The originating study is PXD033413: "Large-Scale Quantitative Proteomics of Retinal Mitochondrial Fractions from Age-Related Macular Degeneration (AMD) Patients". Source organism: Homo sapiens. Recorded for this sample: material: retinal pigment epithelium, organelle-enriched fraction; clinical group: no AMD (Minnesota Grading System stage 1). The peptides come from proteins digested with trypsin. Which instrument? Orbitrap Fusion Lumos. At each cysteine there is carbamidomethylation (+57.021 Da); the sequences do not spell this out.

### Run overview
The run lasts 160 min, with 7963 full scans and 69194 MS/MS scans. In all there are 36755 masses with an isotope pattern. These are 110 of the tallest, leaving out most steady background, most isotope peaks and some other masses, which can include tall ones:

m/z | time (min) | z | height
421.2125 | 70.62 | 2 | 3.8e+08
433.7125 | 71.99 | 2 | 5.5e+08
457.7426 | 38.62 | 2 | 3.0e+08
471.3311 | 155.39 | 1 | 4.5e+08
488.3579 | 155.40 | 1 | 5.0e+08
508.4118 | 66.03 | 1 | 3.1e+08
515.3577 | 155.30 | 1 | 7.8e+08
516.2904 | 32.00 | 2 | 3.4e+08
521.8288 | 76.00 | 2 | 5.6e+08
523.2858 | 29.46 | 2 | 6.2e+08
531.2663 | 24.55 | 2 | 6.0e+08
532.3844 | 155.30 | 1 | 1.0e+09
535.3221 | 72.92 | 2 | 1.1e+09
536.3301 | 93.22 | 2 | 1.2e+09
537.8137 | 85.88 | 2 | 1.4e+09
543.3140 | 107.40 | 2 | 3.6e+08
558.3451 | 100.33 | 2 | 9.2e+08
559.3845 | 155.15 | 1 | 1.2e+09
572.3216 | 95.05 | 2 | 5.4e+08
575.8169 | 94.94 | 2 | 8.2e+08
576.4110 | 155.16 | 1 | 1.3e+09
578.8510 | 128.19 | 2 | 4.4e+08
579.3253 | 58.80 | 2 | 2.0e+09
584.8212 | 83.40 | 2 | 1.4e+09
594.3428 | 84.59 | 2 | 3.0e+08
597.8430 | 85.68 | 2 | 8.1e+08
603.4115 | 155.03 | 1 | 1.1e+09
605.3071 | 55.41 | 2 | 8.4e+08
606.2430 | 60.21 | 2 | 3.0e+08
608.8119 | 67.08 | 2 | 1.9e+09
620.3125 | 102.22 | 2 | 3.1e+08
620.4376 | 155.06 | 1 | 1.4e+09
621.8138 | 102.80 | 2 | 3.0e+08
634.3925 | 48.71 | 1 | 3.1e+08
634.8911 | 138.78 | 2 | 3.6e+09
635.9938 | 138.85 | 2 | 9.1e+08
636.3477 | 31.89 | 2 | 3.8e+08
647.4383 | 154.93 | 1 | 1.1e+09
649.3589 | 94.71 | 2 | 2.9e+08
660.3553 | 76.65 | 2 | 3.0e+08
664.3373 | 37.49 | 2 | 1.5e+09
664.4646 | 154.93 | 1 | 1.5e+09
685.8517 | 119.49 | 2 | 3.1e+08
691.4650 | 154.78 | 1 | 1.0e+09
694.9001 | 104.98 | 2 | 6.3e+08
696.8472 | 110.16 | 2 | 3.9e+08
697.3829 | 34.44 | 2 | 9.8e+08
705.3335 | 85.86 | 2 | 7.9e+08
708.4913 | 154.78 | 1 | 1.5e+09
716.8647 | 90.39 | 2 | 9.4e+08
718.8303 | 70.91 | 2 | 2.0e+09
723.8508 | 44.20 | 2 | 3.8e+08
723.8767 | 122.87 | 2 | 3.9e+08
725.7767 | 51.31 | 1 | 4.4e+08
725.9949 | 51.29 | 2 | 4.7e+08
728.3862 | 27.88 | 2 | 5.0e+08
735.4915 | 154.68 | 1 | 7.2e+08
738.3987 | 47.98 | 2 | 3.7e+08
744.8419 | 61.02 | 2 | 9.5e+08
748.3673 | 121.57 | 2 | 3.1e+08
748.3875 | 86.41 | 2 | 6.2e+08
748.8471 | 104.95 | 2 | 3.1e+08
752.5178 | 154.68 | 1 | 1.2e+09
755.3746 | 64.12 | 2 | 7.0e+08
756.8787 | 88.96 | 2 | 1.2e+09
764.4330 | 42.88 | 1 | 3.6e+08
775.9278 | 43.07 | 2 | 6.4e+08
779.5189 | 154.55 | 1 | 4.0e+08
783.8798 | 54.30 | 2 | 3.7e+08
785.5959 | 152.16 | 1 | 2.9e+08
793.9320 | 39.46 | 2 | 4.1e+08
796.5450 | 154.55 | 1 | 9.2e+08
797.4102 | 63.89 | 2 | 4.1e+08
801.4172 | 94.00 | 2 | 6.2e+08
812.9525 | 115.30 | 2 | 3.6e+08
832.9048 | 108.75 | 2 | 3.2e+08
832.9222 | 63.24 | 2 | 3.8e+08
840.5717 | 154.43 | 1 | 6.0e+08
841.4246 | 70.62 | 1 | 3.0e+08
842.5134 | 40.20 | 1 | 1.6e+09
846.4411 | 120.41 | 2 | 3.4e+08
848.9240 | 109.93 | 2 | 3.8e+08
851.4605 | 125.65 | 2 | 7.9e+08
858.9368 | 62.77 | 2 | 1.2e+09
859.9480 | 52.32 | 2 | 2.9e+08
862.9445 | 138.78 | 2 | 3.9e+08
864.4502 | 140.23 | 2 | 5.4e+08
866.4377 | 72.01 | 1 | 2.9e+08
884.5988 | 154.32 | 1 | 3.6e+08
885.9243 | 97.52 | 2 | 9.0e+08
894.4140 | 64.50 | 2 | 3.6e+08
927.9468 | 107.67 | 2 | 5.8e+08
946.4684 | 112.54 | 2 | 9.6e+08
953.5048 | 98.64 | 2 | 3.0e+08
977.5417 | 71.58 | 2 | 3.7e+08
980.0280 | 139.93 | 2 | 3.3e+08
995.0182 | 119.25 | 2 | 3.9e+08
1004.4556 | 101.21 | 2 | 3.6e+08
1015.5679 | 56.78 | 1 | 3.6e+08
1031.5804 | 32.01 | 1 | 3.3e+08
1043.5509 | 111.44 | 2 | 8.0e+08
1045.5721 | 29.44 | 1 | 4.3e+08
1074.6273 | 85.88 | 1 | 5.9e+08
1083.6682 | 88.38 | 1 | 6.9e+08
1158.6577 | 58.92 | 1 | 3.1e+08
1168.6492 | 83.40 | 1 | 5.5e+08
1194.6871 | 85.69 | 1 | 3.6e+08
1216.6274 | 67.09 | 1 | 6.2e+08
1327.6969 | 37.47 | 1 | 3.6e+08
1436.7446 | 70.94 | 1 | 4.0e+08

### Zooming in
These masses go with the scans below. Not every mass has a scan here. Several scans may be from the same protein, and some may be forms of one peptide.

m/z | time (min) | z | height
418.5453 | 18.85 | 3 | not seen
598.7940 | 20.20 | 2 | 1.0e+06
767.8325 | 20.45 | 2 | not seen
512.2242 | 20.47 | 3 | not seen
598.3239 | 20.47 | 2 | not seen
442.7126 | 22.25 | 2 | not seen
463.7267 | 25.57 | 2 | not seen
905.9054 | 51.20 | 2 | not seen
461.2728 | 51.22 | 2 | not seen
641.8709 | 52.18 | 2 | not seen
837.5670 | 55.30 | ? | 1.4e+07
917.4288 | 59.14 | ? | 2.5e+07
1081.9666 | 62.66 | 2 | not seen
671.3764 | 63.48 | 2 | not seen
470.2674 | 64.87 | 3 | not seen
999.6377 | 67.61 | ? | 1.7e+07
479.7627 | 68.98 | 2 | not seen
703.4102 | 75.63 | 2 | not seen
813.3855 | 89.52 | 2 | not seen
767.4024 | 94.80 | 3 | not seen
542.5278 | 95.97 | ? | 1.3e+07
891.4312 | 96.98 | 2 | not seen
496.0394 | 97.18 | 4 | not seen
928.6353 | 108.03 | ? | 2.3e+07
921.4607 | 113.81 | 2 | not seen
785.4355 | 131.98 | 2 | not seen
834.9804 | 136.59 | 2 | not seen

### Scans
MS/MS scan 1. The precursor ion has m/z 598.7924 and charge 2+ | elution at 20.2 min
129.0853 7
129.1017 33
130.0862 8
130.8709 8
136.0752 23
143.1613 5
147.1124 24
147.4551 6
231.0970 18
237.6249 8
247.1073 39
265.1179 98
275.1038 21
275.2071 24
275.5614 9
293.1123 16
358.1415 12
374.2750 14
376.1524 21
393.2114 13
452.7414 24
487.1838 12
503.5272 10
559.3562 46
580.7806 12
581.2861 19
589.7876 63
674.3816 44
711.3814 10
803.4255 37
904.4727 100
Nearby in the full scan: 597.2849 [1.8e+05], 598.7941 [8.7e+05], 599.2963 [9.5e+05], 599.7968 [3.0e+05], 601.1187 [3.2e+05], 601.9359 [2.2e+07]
Likeliest peptide: EYTEDGQVKK (near certain)
Fragment assignments:
129.0853 7 none
129.1017 33 y1-H2O
130.0862 8 y1-NH3
130.8709 8 none
136.0752 23 Y immonium
143.1613 5 none
147.1124 24 y1
147.4551 6 none
231.0970 18 internal TE
237.6249 8 none
247.1073 39 none
265.1179 98 a2
275.1038 21 b2-H2O
275.2071 24 y2
275.5614 9 none
293.1123 16 b2
358.1415 12 none
374.2750 14 y3
376.1524 21 b3-H2O
393.2114 13 y7-H2O^2+
452.7414 24 y8^2+
487.1838 12 none
503.5272 10 none
559.3562 46 y5
580.7806 12 none
581.2861 19 none
589.7876 63 parent-H2O^2+
674.3816 44 y6
711.3814 10 none
803.4255 37 y7
904.4727 100 y8

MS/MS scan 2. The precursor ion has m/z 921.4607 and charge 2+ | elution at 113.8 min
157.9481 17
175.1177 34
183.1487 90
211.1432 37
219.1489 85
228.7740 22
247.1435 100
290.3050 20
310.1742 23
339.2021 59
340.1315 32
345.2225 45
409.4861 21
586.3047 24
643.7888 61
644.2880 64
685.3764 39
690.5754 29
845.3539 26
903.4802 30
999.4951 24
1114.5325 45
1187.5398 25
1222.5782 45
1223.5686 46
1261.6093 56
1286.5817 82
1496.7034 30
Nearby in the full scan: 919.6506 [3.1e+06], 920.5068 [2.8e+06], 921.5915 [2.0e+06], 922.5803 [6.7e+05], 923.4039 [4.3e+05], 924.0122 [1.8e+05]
Likeliest peptide: VFVPLPGSTVM(ox)LCDYK (very likely)
Fragment assignments:
157.9481 17 none
175.1177 34 none
183.1487 90 none
211.1432 37 none
219.1489 85 a2
228.7740 22 none
247.1435 100 b2
290.3050 20 none
310.1742 23 y2
339.2021 59 none
340.1315 32 none
345.2225 45 none
409.4861 21 none
586.3047 24 none
643.7888 61 y11^2+
644.2880 64 y11^2+ isotope
685.3764 39 none
690.5754 29 none
845.3539 26 y6
903.4802 30 none
999.4951 24 none
1114.5325 45 none
1187.5398 25 none
1222.5782 45 y11-CH4SO
1223.5686 46 none
1261.6093 56 none
1286.5817 82 y11
1496.7034 30 y13

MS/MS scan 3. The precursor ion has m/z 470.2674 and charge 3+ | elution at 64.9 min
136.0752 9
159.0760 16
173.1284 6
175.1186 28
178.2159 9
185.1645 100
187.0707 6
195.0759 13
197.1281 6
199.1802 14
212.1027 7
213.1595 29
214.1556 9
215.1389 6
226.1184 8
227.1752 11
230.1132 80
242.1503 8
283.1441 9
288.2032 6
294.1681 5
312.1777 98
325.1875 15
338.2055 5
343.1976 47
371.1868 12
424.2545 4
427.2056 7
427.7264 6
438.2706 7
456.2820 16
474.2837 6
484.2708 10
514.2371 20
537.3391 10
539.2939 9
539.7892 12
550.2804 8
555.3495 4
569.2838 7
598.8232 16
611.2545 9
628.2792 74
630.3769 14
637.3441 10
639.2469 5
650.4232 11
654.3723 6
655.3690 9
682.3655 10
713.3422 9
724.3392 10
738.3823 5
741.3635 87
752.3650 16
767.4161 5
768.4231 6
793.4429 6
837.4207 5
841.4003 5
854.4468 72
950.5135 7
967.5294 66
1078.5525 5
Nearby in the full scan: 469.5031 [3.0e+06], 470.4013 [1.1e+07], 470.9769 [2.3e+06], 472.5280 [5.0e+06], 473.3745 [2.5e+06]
Likeliest peptide: VLTQLLLNSDHR (near certain)
Fragment assignments:
136.0752 9 none
159.0760 16 none
173.1284 6 none
175.1186 28 y1
178.2159 9 none
185.1645 100 a2
187.0707 6 none
195.0759 13 none
197.1281 6 internal LT-H2O
199.1802 14 internal LL-CO
212.1027 7 internal TQ-H2O
213.1595 29 b2
214.1556 9 internal QL-CO
215.1389 6 internal LT
226.1184 8 none
227.1752 11 internal LL
230.1132 80 internal TQ
242.1503 8 internal QL
283.1441 9 none
288.2032 6 none
294.1681 5 y2-H2O
312.1777 98 y2
325.1875 15 internal LTQ-H2O
338.2055 5 none
343.1976 47 internal LTQ
371.1868 12 y6^2+
424.2545 4 b4-H2O
427.2056 7 y3
427.7264 6 y7^2+
438.2706 7 none
456.2820 16 internal LTQL
474.2837 6 none
484.2708 10 y8^2+
514.2371 20 y4
537.3391 10 b5-H2O
539.2939 9 y9-H2O^2+
539.7892 12 y9-NH3^2+
550.2804 8 none
555.3495 4 b5
569.2838 7 none
598.8232 16 y10^2+
611.2545 9 y5-NH3
628.2792 74 y5
630.3769 14 none
637.3441 10 none
639.2469 5 none
650.4232 11 b6-H2O
654.3723 6 none
655.3690 9 y11^2+
682.3655 10 none
713.3422 9 none
724.3392 10 y6-NH3
738.3823 5 none
741.3635 87 y6
752.3650 16 none
767.4161 5 none
768.4231 6 none
793.4429 6 none
837.4207 5 y7-NH3
841.4003 5 none
854.4468 72 y7
950.5135 7 y8-NH3
967.5294 66 y8
1078.5525 5 none

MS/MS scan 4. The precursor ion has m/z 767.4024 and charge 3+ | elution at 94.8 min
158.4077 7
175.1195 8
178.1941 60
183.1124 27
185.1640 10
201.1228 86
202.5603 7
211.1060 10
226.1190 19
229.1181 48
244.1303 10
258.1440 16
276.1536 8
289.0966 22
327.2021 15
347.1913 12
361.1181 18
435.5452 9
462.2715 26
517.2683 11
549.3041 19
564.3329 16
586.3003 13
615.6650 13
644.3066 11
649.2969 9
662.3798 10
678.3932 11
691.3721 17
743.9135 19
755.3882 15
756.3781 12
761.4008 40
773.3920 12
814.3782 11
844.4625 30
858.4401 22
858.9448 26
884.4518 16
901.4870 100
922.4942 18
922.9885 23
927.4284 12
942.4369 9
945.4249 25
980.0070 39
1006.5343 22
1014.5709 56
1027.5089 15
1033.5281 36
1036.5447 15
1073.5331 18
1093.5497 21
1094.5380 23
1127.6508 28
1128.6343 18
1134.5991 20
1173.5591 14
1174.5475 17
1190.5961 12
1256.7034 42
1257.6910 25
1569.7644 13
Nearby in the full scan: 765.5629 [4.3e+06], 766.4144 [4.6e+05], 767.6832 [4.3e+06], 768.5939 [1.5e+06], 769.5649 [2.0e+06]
Likeliest peptide: EVLDKNDMVELLGPRPFAEK (near certain)
Fragment assignments:
158.4077 7 none
175.1195 8 none
178.1941 60 none
183.1124 27 none
185.1640 10 none
201.1228 86 a2
202.5603 7 none
211.1060 10 b2-H2O
226.1190 19 none
229.1181 48 b2
244.1303 10 internal DK
258.1440 16 y2-H2O
276.1536 8 y2
289.0966 22 none
327.2021 15 none
347.1913 12 y3
361.1181 18 internal NDM
435.5452 9 none
462.2715 26 none
517.2683 11 none
549.3041 19 none
564.3329 16 y10^2+
586.3003 13 none
615.6650 13 none
644.3066 11 none
649.2969 9 none
662.3798 10 none
678.3932 11 y12^2+
691.3721 17 none
743.9135 19 y13^2+
755.3882 15 none
756.3781 12 none
761.4008 40 parent-H2O^3+
773.3920 12 none
814.3782 11 b7
844.4625 30 y7
858.4401 22 y15^2+
858.9448 26 y15^2+ isotope
884.4518 16 y8-NH3
901.4870 100 y8
922.4942 18 y16^2+
922.9885 23 y16^2+ isotope
927.4284 12 b8-H2O
942.4369 9 none
945.4249 25 b8
980.0070 39 y17^2+
1006.5343 22 none
1014.5709 56 y9
1027.5089 15 none
1033.5281 36 none
1036.5447 15 y18^2+
1073.5331 18 none
1093.5497 21 none
1094.5380 23 none
1127.6508 28 y10
1128.6343 18 none
1134.5991 20 none
1173.5591 14 b10
1174.5475 17 none
1190.5961 12 none
1256.7034 42 y11
1257.6910 25 none
1569.7644 13 none
Likely interfering peptide: GCALQCAILSPAFK (2+, m/z 768.39): b3 289.0966, y4 462.2715, y5 549.3041, y9 1006.5343, y10 1134.5991

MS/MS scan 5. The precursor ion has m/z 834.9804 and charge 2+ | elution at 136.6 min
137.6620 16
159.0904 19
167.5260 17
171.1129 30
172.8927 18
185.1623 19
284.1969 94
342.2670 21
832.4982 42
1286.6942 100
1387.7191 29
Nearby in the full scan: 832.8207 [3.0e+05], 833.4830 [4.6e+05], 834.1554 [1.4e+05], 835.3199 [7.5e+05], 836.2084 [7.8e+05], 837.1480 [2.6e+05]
Likeliest peptide: VALVPEDIPAGSIIFK (very likely)
Fragment assignments:
137.6620 16 none
159.0904 19 none
167.5260 17 none
171.1129 30 b2
172.8927 18 none
185.1623 19 none
284.1969 94 b3
342.2670 21 none
832.4982 42 y8
1286.6942 100 y12
1387.7191 29 none

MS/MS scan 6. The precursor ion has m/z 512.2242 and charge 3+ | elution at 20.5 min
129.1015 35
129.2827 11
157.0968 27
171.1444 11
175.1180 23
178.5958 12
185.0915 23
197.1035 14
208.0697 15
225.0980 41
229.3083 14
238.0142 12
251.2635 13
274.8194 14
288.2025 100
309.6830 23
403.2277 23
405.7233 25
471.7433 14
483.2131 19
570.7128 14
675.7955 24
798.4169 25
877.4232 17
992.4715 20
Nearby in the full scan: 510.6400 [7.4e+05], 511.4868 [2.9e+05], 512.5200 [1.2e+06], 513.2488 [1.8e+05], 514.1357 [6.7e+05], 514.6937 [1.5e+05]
Likeliest peptide: SPDNEDSGDSKDIR (near certain)
Fragment assignments:
129.1015 35 none
129.2827 11 none
157.0968 27 a2
171.1444 11 none
175.1180 23 y1
178.5958 12 none
185.0915 23 b2
197.1035 14 none
208.0697 15 none
225.0980 41 none
229.3083 14 none
238.0142 12 none
251.2635 13 none
274.8194 14 none
288.2025 100 y2
309.6830 23 y5^2+
403.2277 23 y3
405.7233 25 none
471.7433 14 none
483.2131 19 y13^3+
570.7128 14 none
675.7955 24 y12^2+
798.4169 25 none
877.4232 17 y8
992.4715 20 y9

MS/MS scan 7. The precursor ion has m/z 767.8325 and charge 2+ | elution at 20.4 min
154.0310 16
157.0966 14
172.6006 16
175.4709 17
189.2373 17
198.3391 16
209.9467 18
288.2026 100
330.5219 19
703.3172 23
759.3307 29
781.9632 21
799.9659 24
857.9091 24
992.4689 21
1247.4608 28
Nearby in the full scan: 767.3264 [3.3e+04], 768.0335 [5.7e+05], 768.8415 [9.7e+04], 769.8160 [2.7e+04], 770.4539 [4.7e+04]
Likeliest peptide: SPDNEDSGDSKDIR (toss-up)
Fragment assignments:
154.0310 16 none
157.0966 14 a2
172.6006 16 none
175.4709 17 none
189.2373 17 none
198.3391 16 none
209.9467 18 none
288.2026 100 y2
330.5219 19 none
703.3172 23 none
759.3307 29 parent-NH3^2+
781.9632 21 none
799.9659 24 none
857.9091 24 none
992.4689 21 y9
1247.4608 28 b12

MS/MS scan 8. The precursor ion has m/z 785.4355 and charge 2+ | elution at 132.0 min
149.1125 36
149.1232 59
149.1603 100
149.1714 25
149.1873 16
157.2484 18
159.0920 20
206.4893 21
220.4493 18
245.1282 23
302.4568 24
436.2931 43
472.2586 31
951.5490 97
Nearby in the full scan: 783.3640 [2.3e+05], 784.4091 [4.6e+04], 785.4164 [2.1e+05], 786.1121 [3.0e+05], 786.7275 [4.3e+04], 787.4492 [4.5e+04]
Likeliest peptide: FPNLFPPLKPETVA (toss-up)
Fragment assignments:
149.1125 36 none
149.1232 59 none
149.1603 100 none
149.1714 25 none
149.1873 16 none
157.2484 18 none
159.0920 20 none
206.4893 21 none
220.4493 18 none
245.1282 23 b2
302.4568 24 none
436.2931 43 internal PPLK
472.2586 31 b4
951.5490 97 y9

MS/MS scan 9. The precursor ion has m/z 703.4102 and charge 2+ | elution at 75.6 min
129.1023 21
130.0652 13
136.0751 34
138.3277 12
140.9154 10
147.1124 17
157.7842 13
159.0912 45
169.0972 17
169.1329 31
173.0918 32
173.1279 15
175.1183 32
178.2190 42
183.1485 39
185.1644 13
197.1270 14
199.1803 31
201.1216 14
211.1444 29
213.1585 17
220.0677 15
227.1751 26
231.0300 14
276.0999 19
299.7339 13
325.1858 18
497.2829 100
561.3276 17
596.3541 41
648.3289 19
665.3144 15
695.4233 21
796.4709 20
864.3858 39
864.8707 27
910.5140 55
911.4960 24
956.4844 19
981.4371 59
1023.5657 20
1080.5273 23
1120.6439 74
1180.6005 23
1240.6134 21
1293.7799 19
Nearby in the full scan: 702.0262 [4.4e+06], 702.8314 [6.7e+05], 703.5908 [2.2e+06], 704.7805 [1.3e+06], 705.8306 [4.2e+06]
Likeliest peptide: TALPLNTVVPPQR (near certain)
Fragment assignments:
129.1023 21 none
130.0652 13 none
136.0751 34 none
138.3277 12 none
140.9154 10 none
147.1124 17 none
157.7842 13 none
159.0912 45 none
169.0972 17 none
169.1329 31 none
173.0918 32 b2
173.1279 15 none
175.1183 32 y1
178.2190 42 none
183.1485 39 none
185.1644 13 none
197.1270 14 none
199.1803 31 none
201.1216 14 none
211.1444 29 none
213.1585 17 none
220.0677 15 none
227.1751 26 none
231.0300 14 none
276.0999 19 none
299.7339 13 none
325.1858 18 internal PLN
497.2829 100 y4
561.3276 17 none
596.3541 41 y5
648.3289 19 none
665.3144 15 none
695.4233 21 y6
796.4709 20 y7
864.3858 39 none
864.8707 27 none
910.5140 55 y8
911.4960 24 none
956.4844 19 none
981.4371 59 none
1023.5657 20 none
1080.5273 23 none
1120.6439 74 y10
1180.6005 23 none
1240.6134 21 none
1293.7799 19 none

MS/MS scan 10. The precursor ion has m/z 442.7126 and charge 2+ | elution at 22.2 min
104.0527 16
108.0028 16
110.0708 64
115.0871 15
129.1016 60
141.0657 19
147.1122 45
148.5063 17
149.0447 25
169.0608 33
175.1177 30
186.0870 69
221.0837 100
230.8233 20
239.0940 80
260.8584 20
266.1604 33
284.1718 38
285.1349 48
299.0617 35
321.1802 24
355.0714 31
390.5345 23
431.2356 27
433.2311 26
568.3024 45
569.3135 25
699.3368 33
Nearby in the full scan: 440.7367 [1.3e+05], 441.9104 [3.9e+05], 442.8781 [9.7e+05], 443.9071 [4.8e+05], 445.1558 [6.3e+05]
Likeliest peptide: ANMHFHK (near certain)
Fragment assignments:
104.0527 16 M immonium
108.0028 16 none
110.0708 64 H immonium
115.0871 15 none
129.1016 60 y1-H2O
141.0657 19 none
147.1122 45 y1
148.5063 17 none
149.0447 25 none
169.0608 33 b2-NH3
175.1177 30 none
186.0870 69 b2
221.0837 100 none
230.8233 20 none
239.0940 80 none
260.8584 20 none
266.1604 33 y2-H2O
284.1718 38 y2
285.1349 48 none
299.0617 35 none
321.1802 24 none
355.0714 31 none
390.5345 23 none
431.2356 27 y3
433.2311 26 none
568.3024 45 y4
569.3135 25 none
699.3368 33 y5

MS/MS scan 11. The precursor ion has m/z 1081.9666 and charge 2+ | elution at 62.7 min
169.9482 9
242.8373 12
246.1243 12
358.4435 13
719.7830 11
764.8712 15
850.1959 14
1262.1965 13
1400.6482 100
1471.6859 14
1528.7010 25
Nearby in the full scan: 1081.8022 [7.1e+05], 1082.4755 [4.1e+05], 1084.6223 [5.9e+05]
Likeliest peptide: CLSGGCGAPEEEEEAALVER (toss-up)
Fragment assignments:
169.9482 9 none
242.8373 12 none
246.1243 12 a2
358.4435 13 none
719.7830 11 none
764.8712 15 y14^2+
850.1959 14 none
1262.1965 13 none
1400.6482 100 y12
1471.6859 14 y13
1528.7010 25 y14

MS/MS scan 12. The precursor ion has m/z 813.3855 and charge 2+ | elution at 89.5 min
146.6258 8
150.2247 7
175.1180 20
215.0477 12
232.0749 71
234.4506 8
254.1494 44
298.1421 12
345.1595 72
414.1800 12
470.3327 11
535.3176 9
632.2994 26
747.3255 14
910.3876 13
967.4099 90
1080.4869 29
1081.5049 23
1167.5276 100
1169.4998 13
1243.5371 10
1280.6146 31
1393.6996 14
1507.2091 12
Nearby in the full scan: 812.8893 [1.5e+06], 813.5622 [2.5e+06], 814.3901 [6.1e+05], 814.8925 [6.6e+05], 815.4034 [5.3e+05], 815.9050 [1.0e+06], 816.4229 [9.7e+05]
Likeliest peptide: none found
Some peaks fit a peptide that may have been co-isolated: ACLISLGYDVENDR (2+, m/z 812.88): y1 175.1180, b2 232.0749, b3 345.1595, y5 632.2994, y6 747.3255, y7 910.3876, y8 967.4099, y10 1167.5276, y11 1280.6146, y12 1393.6996

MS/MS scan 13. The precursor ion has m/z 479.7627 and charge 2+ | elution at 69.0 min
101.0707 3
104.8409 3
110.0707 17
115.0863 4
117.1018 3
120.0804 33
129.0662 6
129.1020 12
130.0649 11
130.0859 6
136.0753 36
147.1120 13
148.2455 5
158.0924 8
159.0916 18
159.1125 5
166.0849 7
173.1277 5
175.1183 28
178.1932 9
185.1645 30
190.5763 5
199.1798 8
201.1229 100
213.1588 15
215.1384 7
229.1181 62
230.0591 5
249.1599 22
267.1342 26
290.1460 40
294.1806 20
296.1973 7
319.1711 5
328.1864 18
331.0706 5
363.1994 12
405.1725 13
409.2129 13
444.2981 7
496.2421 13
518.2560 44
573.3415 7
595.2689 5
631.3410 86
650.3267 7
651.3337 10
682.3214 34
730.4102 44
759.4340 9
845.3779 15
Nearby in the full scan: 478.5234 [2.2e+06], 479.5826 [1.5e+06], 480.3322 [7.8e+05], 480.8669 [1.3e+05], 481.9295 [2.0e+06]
Likeliest peptide: DLVIIDDR (near certain)
Fragment assignments:
101.0707 3 none
104.8409 3 none
110.0707 17 none
115.0863 4 none
117.1018 3 none
120.0804 33 none
129.0662 6 none
129.1020 12 none
130.0649 11 none
130.0859 6 none
136.0753 36 none
147.1120 13 none
148.2455 5 none
158.0924 8 y1-NH3
159.0916 18 none
159.1125 5 none
166.0849 7 none
173.1277 5 none
175.1183 28 y1
178.1932 9 none
185.1645 30 internal LV-CO
190.5763 5 none
199.1798 8 none
201.1229 100 a2
213.1588 15 internal LV
215.1384 7 none
229.1181 62 b2
230.0591 5 none
249.1599 22 none
267.1342 26 none
290.1460 40 y2
294.1806 20 none
296.1973 7 none
319.1711 5 none
328.1864 18 b3
331.0706 5 none
363.1994 12 none
405.1725 13 y3
409.2129 13 none
444.2981 7 none
496.2421 13 none
518.2560 44 y4
573.3415 7 none
595.2689 5 none
631.3410 86 y5
650.3267 7 none
651.3337 10 none
682.3214 34 none
730.4102 44 y6
759.4340 9 none
845.3779 15 none

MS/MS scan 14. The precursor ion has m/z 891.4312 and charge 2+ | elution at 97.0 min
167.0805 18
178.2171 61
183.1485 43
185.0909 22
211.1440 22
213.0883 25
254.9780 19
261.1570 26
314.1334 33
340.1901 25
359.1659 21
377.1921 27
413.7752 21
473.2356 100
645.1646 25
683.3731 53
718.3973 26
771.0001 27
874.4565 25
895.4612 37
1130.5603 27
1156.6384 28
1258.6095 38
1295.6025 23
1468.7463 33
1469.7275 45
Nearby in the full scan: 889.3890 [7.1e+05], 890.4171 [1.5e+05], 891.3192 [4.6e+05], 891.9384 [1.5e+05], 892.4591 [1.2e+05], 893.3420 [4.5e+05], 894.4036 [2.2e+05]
Likeliest peptide: DPTPIEFSPDPLPDNK (very likely)
Fragment assignments:
167.0805 18 none
178.2171 61 none
183.1485 43 internal PI-CO
185.0909 22 a2
211.1440 22 internal PI
213.0883 25 b2
254.9780 19 none
261.1570 26 y2
314.1334 33 b3
340.1901 25 internal PIE
359.1659 21 none
377.1921 27 none
413.7752 21 none
473.2356 100 y4
645.1646 25 none
683.3731 53 y6
718.3973 26 none
771.0001 27 none
874.4565 25 none
895.4612 37 y8
1130.5603 27 none
1156.6384 28 none
1258.6095 38 y11
1295.6025 23 none
1468.7463 33 y13
1469.7275 45 none

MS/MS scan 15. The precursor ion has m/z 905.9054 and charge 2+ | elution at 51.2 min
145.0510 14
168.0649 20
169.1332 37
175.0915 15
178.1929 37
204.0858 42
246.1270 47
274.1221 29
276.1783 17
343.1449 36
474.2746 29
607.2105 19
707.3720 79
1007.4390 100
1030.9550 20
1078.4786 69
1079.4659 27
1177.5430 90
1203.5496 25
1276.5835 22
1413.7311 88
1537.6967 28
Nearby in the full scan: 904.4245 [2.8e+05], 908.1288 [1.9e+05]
Likeliest peptide: CICTVVAPQQTMCSR (very likely)
Fragment assignments:
145.0510 14 none
168.0649 20 none
169.1332 37 none
175.0915 15 none
178.1929 37 none
204.0858 42 none
246.1270 47 a2
274.1221 29 b2
276.1783 17 none
343.1449 36 none
474.2746 29 none
607.2105 19 none
707.3720 79 none
1007.4390 100 y8
1030.9550 20 none
1078.4786 69 y9
1079.4659 27 none
1177.5430 90 y10
1203.5496 25 none
1276.5835 22 none
1413.7311 88 none
1537.6967 28 y13

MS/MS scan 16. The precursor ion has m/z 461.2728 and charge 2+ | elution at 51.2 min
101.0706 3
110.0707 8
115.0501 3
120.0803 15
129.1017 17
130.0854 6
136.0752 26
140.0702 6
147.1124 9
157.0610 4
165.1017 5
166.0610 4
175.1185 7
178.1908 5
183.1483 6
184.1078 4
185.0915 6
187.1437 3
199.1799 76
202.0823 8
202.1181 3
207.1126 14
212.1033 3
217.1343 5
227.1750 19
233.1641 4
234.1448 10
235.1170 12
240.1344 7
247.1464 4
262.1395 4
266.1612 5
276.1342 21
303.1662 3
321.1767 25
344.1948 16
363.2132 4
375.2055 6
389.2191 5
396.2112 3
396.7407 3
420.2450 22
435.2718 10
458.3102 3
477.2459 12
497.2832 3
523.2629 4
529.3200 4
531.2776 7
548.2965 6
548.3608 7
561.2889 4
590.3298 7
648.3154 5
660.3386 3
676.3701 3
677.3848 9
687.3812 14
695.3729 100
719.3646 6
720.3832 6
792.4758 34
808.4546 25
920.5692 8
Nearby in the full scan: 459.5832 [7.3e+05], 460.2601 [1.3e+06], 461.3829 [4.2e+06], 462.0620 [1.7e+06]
Likeliest peptide: IIFQVSSK (near certain)
Fragment assignments:
101.0706 3 Q immonium
110.0707 8 none
115.0501 3 none
120.0803 15 F immonium
129.1017 17 y1-H2O
130.0854 6 y1-NH3
136.0752 26 none
140.0702 6 none
147.1124 9 y1
157.0610 4 none
165.1017 5 none
166.0610 4 none
175.1185 7 none
178.1908 5 none
183.1483 6 none
184.1078 4 none
185.0915 6 none
187.1437 3 none
199.1799 76 a2
202.0823 8 none
202.1181 3 none
207.1126 14 none
212.1033 3 none
217.1343 5 none
227.1750 19 b2
233.1641 4 none
234.1448 10 y2
235.1170 12 none
240.1344 7 none
247.1464 4 none
262.1395 4 none
266.1612 5 none
276.1342 21 internal FQ
303.1662 3 y3-H2O
321.1767 25 y3
344.1948 16 none
363.2132 4 none
375.2055 6 none
389.2191 5 internal IFQ
396.2112 3 none
396.7407 3 none
420.2450 22 y4
435.2718 10 none
458.3102 3 none
477.2459 12 none
497.2832 3 none
523.2629 4 none
529.3200 4 none
531.2776 7 y5-NH3
548.2965 6 none
548.3608 7 none
561.2889 4 none
590.3298 7 none
648.3154 5 none
660.3386 3 none
676.3701 3 none
677.3848 9 none
687.3812 14 none
695.3729 100 y6
719.3646 6 none
720.3832 6 none
792.4758 34 none
808.4546 25 y7
920.5692 8 none

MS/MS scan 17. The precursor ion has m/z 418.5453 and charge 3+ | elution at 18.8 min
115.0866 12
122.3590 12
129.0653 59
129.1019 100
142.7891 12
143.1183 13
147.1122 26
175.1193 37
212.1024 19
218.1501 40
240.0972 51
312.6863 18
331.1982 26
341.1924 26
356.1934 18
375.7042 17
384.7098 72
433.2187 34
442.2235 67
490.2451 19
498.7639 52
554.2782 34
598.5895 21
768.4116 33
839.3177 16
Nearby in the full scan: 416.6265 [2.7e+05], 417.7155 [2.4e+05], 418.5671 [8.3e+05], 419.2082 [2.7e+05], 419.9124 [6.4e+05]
Likeliest peptide: EQLDSGHRPSK (near certain)
Fragment assignments:
115.0866 12 none
122.3590 12 none
129.0653 59 none
129.1019 100 y1-H2O
142.7891 12 none
143.1183 13 none
147.1122 26 y1
175.1193 37 none
212.1024 19 none
218.1501 40 none
240.0972 51 b2-H2O
312.6863 18 y5^2+
331.1982 26 y3
341.1924 26 y6^2+
356.1934 18 none
375.7042 17 y7-H2O^2+
384.7098 72 y7^2+
433.2187 34 y8-H2O^2+
442.2235 67 y8^2+
490.2451 19 none
498.7639 52 y9^2+
554.2782 34 y10-NH3^2+
598.5895 21 none
768.4116 33 y7
839.3177 16 none

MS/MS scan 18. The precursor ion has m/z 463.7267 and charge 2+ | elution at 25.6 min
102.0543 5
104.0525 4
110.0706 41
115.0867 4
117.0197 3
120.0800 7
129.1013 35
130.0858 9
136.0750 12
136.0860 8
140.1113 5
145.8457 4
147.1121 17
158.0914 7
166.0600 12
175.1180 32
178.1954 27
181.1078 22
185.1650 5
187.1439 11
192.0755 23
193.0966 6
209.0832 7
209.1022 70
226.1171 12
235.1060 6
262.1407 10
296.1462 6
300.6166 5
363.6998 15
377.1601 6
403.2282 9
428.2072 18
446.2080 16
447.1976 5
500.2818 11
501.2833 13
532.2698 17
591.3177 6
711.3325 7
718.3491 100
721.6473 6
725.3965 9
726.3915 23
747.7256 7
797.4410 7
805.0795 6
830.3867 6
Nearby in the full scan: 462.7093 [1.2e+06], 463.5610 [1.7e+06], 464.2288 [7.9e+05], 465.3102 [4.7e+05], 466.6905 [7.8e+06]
Likeliest peptide: AHWEVER (near certain)
Fragment assignments:
102.0543 5 E immonium
104.0525 4 none
110.0706 41 H immonium
115.0867 4 none
117.0197 3 none
120.0800 7 none
129.1013 35 none
130.0858 9 none
136.0750 12 none
136.0860 8 none
140.1113 5 none
145.8457 4 none
147.1121 17 none
158.0914 7 y1-NH3
166.0600 12 none
175.1180 32 y1
178.1954 27 none
181.1078 22 a2
185.1650 5 none
187.1439 11 none
192.0755 23 none
193.0966 6 none
209.0832 7 none
209.1022 70 b2
226.1171 12 none
235.1060 6 none
262.1407 10 none
296.1462 6 none
300.6166 5 none
363.6998 15 none
377.1601 6 none
403.2282 9 y3
428.2072 18 y6^2+
446.2080 16 none
447.1976 5 none
500.2818 11 none
501.2833 13 none
532.2698 17 y4
591.3177 6 none
711.3325 7 none
718.3491 100 y5
721.6473 6 none
725.3965 9 none
726.3915 23 none
747.7256 7 none
797.4410 7 none
805.0795 6 none
830.3867 6 none

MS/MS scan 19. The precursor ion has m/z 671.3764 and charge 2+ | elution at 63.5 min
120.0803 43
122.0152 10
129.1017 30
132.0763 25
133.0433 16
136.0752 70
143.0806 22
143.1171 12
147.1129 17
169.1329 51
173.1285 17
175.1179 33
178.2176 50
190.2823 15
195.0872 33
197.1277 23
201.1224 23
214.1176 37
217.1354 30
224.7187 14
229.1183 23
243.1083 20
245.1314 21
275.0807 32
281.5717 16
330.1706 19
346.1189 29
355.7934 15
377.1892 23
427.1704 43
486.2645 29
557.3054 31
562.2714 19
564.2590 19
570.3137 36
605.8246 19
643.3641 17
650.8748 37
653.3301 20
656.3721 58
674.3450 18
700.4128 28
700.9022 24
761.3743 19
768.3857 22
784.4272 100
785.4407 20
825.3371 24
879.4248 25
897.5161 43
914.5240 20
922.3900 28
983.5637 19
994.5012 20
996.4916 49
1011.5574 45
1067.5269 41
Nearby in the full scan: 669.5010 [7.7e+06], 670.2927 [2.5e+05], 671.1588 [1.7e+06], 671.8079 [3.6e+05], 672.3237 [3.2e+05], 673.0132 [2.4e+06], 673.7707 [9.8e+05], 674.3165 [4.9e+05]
Likeliest peptide: RTVEAVQLNQAL (near certain)
Fragment assignments:
120.0803 43 none
122.0152 10 none
129.1017 30 none
132.0763 25 none
133.0433 16 none
136.0752 70 none
143.0806 22 none
143.1171 12 none
147.1129 17 none
169.1329 51 none
173.1285 17 none
175.1179 33 none
178.2176 50 none
190.2823 15 none
195.0872 33 none
197.1277 23 none
201.1224 23 none
214.1176 37 none
217.1354 30 none
224.7187 14 none
229.1183 23 none
243.1083 20 none
245.1314 21 none
275.0807 32 none
281.5717 16 none
330.1706 19 none
346.1189 29 none
355.7934 15 none
377.1892 23 none
427.1704 43 none
486.2645 29 b4
557.3054 31 b5
562.2714 19 none
564.2590 19 none
570.3137 36 b10^2+
605.8246 19 b11^2+
643.3641 17 none
650.8748 37 none
653.3301 20 none
656.3721 58 b6
674.3450 18 none
700.4128 28 none
700.9022 24 none
761.3743 19 none
768.3857 22 none
784.4272 100 b7
785.4407 20 y7
825.3371 24 none
879.4248 25 none
897.5161 43 b8
914.5240 20 none
922.3900 28 none
983.5637 19 a9
994.5012 20 none
996.4916 49 none
1011.5574 45 b9
1067.5269 41 none

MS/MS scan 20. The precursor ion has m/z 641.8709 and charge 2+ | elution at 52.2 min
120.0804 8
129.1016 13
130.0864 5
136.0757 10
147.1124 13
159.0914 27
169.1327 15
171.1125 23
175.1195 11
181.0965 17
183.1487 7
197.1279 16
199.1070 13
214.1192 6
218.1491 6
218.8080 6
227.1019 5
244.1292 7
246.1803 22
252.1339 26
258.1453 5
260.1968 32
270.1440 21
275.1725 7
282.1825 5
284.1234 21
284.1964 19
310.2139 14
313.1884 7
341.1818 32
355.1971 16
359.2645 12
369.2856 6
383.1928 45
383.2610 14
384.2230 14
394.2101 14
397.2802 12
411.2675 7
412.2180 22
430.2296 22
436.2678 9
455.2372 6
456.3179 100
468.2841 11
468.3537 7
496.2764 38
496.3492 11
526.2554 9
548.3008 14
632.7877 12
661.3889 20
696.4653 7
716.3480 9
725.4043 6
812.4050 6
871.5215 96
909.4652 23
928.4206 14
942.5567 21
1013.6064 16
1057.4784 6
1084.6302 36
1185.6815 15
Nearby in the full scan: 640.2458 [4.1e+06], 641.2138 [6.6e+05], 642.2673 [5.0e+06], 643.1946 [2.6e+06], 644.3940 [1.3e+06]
Likeliest peptide: PTAAAPIISSVQK (near certain)
Fragment assignments:
120.0804 8 none
129.1016 13 y1-H2O
130.0864 5 y1-NH3
136.0757 10 none
147.1124 13 y1
159.0914 27 none
169.1327 15 none
171.1125 23 a2
175.1195 11 none
181.0965 17 b2-H2O
183.1487 7 none
197.1279 16 none
199.1070 13 b2
214.1192 6 internal AAA
218.1491 6 none
218.8080 6 none
227.1019 5 none
244.1292 7 internal TAA
246.1803 22 none
252.1339 26 b3-H2O
258.1453 5 y2-NH3
260.1968 32 none
270.1440 21 b3
275.1725 7 y2
282.1825 5 internal API
284.1234 21 none
284.1964 19 none
310.2139 14 none
313.1884 7 a4
341.1818 32 b4
355.1971 16 none
359.2645 12 none
369.2856 6 none
383.1928 45 none
383.2610 14 none
384.2230 14 a5
394.2101 14 b5-H2O
397.2802 12 none
411.2675 7 none
412.2180 22 b5
430.2296 22 none
436.2678 9 y8^2+
455.2372 6 none
456.3179 100 none
468.2841 11 none
468.3537 7 none
496.2764 38 none
496.3492 11 none
526.2554 9 none
548.3008 14 y5
632.7877 12 none
661.3889 20 y6
696.4653 7 none
716.3480 9 none
725.4043 6 none
812.4050 6 none
871.5215 96 y8
909.4652 23 none
928.4206 14 none
942.5567 21 y9
1013.6064 16 y10
1057.4784 6 none
1084.6302 36 y11
1185.6815 15 y12

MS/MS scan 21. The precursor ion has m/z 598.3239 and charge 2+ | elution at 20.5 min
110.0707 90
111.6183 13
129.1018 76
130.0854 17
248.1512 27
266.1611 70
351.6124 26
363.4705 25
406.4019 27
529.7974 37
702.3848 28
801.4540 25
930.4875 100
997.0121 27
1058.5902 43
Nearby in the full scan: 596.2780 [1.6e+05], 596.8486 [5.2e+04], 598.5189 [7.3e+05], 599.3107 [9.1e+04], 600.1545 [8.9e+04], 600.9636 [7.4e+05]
Likeliest peptide: HKEVEAAQGVK (very likely)
Fragment assignments:
110.0707 90 H immonium
111.6183 13 none
129.1018 76 y1-H2O
130.0854 17 y1-NH3
248.1512 27 b2-H2O
266.1611 70 b2
351.6124 26 none
363.4705 25 none
406.4019 27 none
529.7974 37 y10^2+
702.3848 28 y7
801.4540 25 y8
930.4875 100 y9
997.0121 27 none
1058.5902 43 y10

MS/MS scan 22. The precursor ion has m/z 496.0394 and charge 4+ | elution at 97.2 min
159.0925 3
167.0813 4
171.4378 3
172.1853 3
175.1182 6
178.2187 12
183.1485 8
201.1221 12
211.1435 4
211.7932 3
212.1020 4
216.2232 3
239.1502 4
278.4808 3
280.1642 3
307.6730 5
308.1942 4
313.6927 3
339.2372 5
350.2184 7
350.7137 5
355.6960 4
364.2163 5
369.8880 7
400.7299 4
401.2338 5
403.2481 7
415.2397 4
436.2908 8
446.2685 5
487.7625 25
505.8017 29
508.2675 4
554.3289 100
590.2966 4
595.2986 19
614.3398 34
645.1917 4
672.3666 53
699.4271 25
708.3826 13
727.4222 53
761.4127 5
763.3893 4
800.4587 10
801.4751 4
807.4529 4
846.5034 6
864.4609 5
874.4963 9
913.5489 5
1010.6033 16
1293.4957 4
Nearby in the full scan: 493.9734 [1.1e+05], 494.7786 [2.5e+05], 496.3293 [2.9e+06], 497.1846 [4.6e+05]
Likeliest peptide: VRFPNLFPPLKPETVAR (near certain)
Fragment assignments:
159.0925 3 none
167.0813 4 none
171.4378 3 none
172.1853 3 none
175.1182 6 y1
178.2187 12 none
183.1485 8 internal PL-CO
201.1221 12 internal TV
211.1435 4 internal PL
211.7932 3 none
212.1020 4 internal PN
216.2232 3 none
239.1502 4 b2-NH3
278.4808 3 none
280.1642 3 none
307.6730 5 b5^2+
308.1942 4 internal PPL
313.6927 3 none
339.2372 5 internal PLK
350.2184 7 none
350.7137 5 none
355.6960 4 b6-NH3^2+
364.2163 5 b6^2+
369.8880 7 y10^3+
400.7299 4 y7^2+
401.2338 5 none
403.2481 7 b3
415.2397 4 none
436.2908 8 internal PPLK
446.2685 5 y4
487.7625 25 none
505.8017 29 y9^2+
508.2675 4 none
554.3289 100 y10^2+
590.2966 4 none
595.2986 19 none
614.3398 34 b5
645.1917 4 none
672.3666 53 y6
699.4271 25 a6
708.3826 13 none
727.4222 53 b6
761.4127 5 none
763.3893 4 none
800.4587 10 y7
801.4751 4 none
807.4529 4 none
846.5034 6 none
864.4609 5 none
874.4963 9 b7
913.5489 5 y8
1010.6033 16 y9
1293.4957 4 none

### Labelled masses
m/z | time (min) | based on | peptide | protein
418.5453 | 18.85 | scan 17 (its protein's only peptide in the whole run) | EQLDSGHRPSK | RETREG1 (rests on one peptide)
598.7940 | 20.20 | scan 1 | EYTEDGQVKK | TMEM43
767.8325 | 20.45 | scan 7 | SPDNEDSGDSKDIR (uncertain) | GOLPH3L, if the peptide is right
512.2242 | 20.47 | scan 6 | SPDNEDSGDSKDIR | GOLPH3L
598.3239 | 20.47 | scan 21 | HKEVEAAQGVK | EIF5B
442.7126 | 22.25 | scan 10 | ANMHFHK | GRAMD2B
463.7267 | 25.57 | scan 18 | AHWEVER | STRN3
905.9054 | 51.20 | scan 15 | CICTVVAPQQTMCSR | OLFM1
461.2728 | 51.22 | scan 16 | IIFQVSSK | SLC25A42
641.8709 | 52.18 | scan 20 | PTAAAPIISSVQK | FIG4
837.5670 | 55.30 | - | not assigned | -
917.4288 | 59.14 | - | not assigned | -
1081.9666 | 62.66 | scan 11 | CLSGGCGAPEEEEEAALVER (uncertain) | ANO8, if the peptide is right
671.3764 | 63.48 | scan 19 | RTVEAVQLNQAL | DHRS3
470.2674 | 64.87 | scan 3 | VLTQLLLNSDHR | ODR4
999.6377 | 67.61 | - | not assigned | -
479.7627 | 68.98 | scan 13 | DLVIIDDR | FIG4
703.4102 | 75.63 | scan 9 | TALPLNTVVPPQR | SSR1
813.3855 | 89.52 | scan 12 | not assigned | -
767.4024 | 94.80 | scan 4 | EVLDKNDMVELLGPRPFAEK | AFG3L2
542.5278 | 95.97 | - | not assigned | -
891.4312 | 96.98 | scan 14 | DPTPIEFSPDPLPDNK | POMGNT1
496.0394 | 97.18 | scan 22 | VRFPNLFPPLKPETVAR | DHRS3
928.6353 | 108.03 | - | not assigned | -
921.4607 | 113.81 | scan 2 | VFVPLPGSTVM(ox)LCDYK | ODR4
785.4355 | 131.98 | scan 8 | FPNLFPPLKPETVA (uncertain) | DHRS3, if the peptide is right
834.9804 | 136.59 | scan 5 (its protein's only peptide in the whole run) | VALVPEDIPAGSIIFK | CDHR1 (rests on one peptide)

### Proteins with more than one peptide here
- Scans 2 and 3: 2 peptides of Protein odr-4 homolog (ODR4, Q5SWX8). These scans cover residues 256-267 and 346-361 of its 454 residues.
- Scans 13 and 20: 2 peptides of Polyphosphoinositide phosphatase (FIG4, Q92562). These scans cover residues 2-14 and 48-55 of its 907 residues.
- Scans 19 and 22: 2 peptides of Short-chain dehydrogenase/reductase 3 (DHRS3, O75911). These scans cover residues 232-260 of its 302 residues. Scan 8 may belong here too.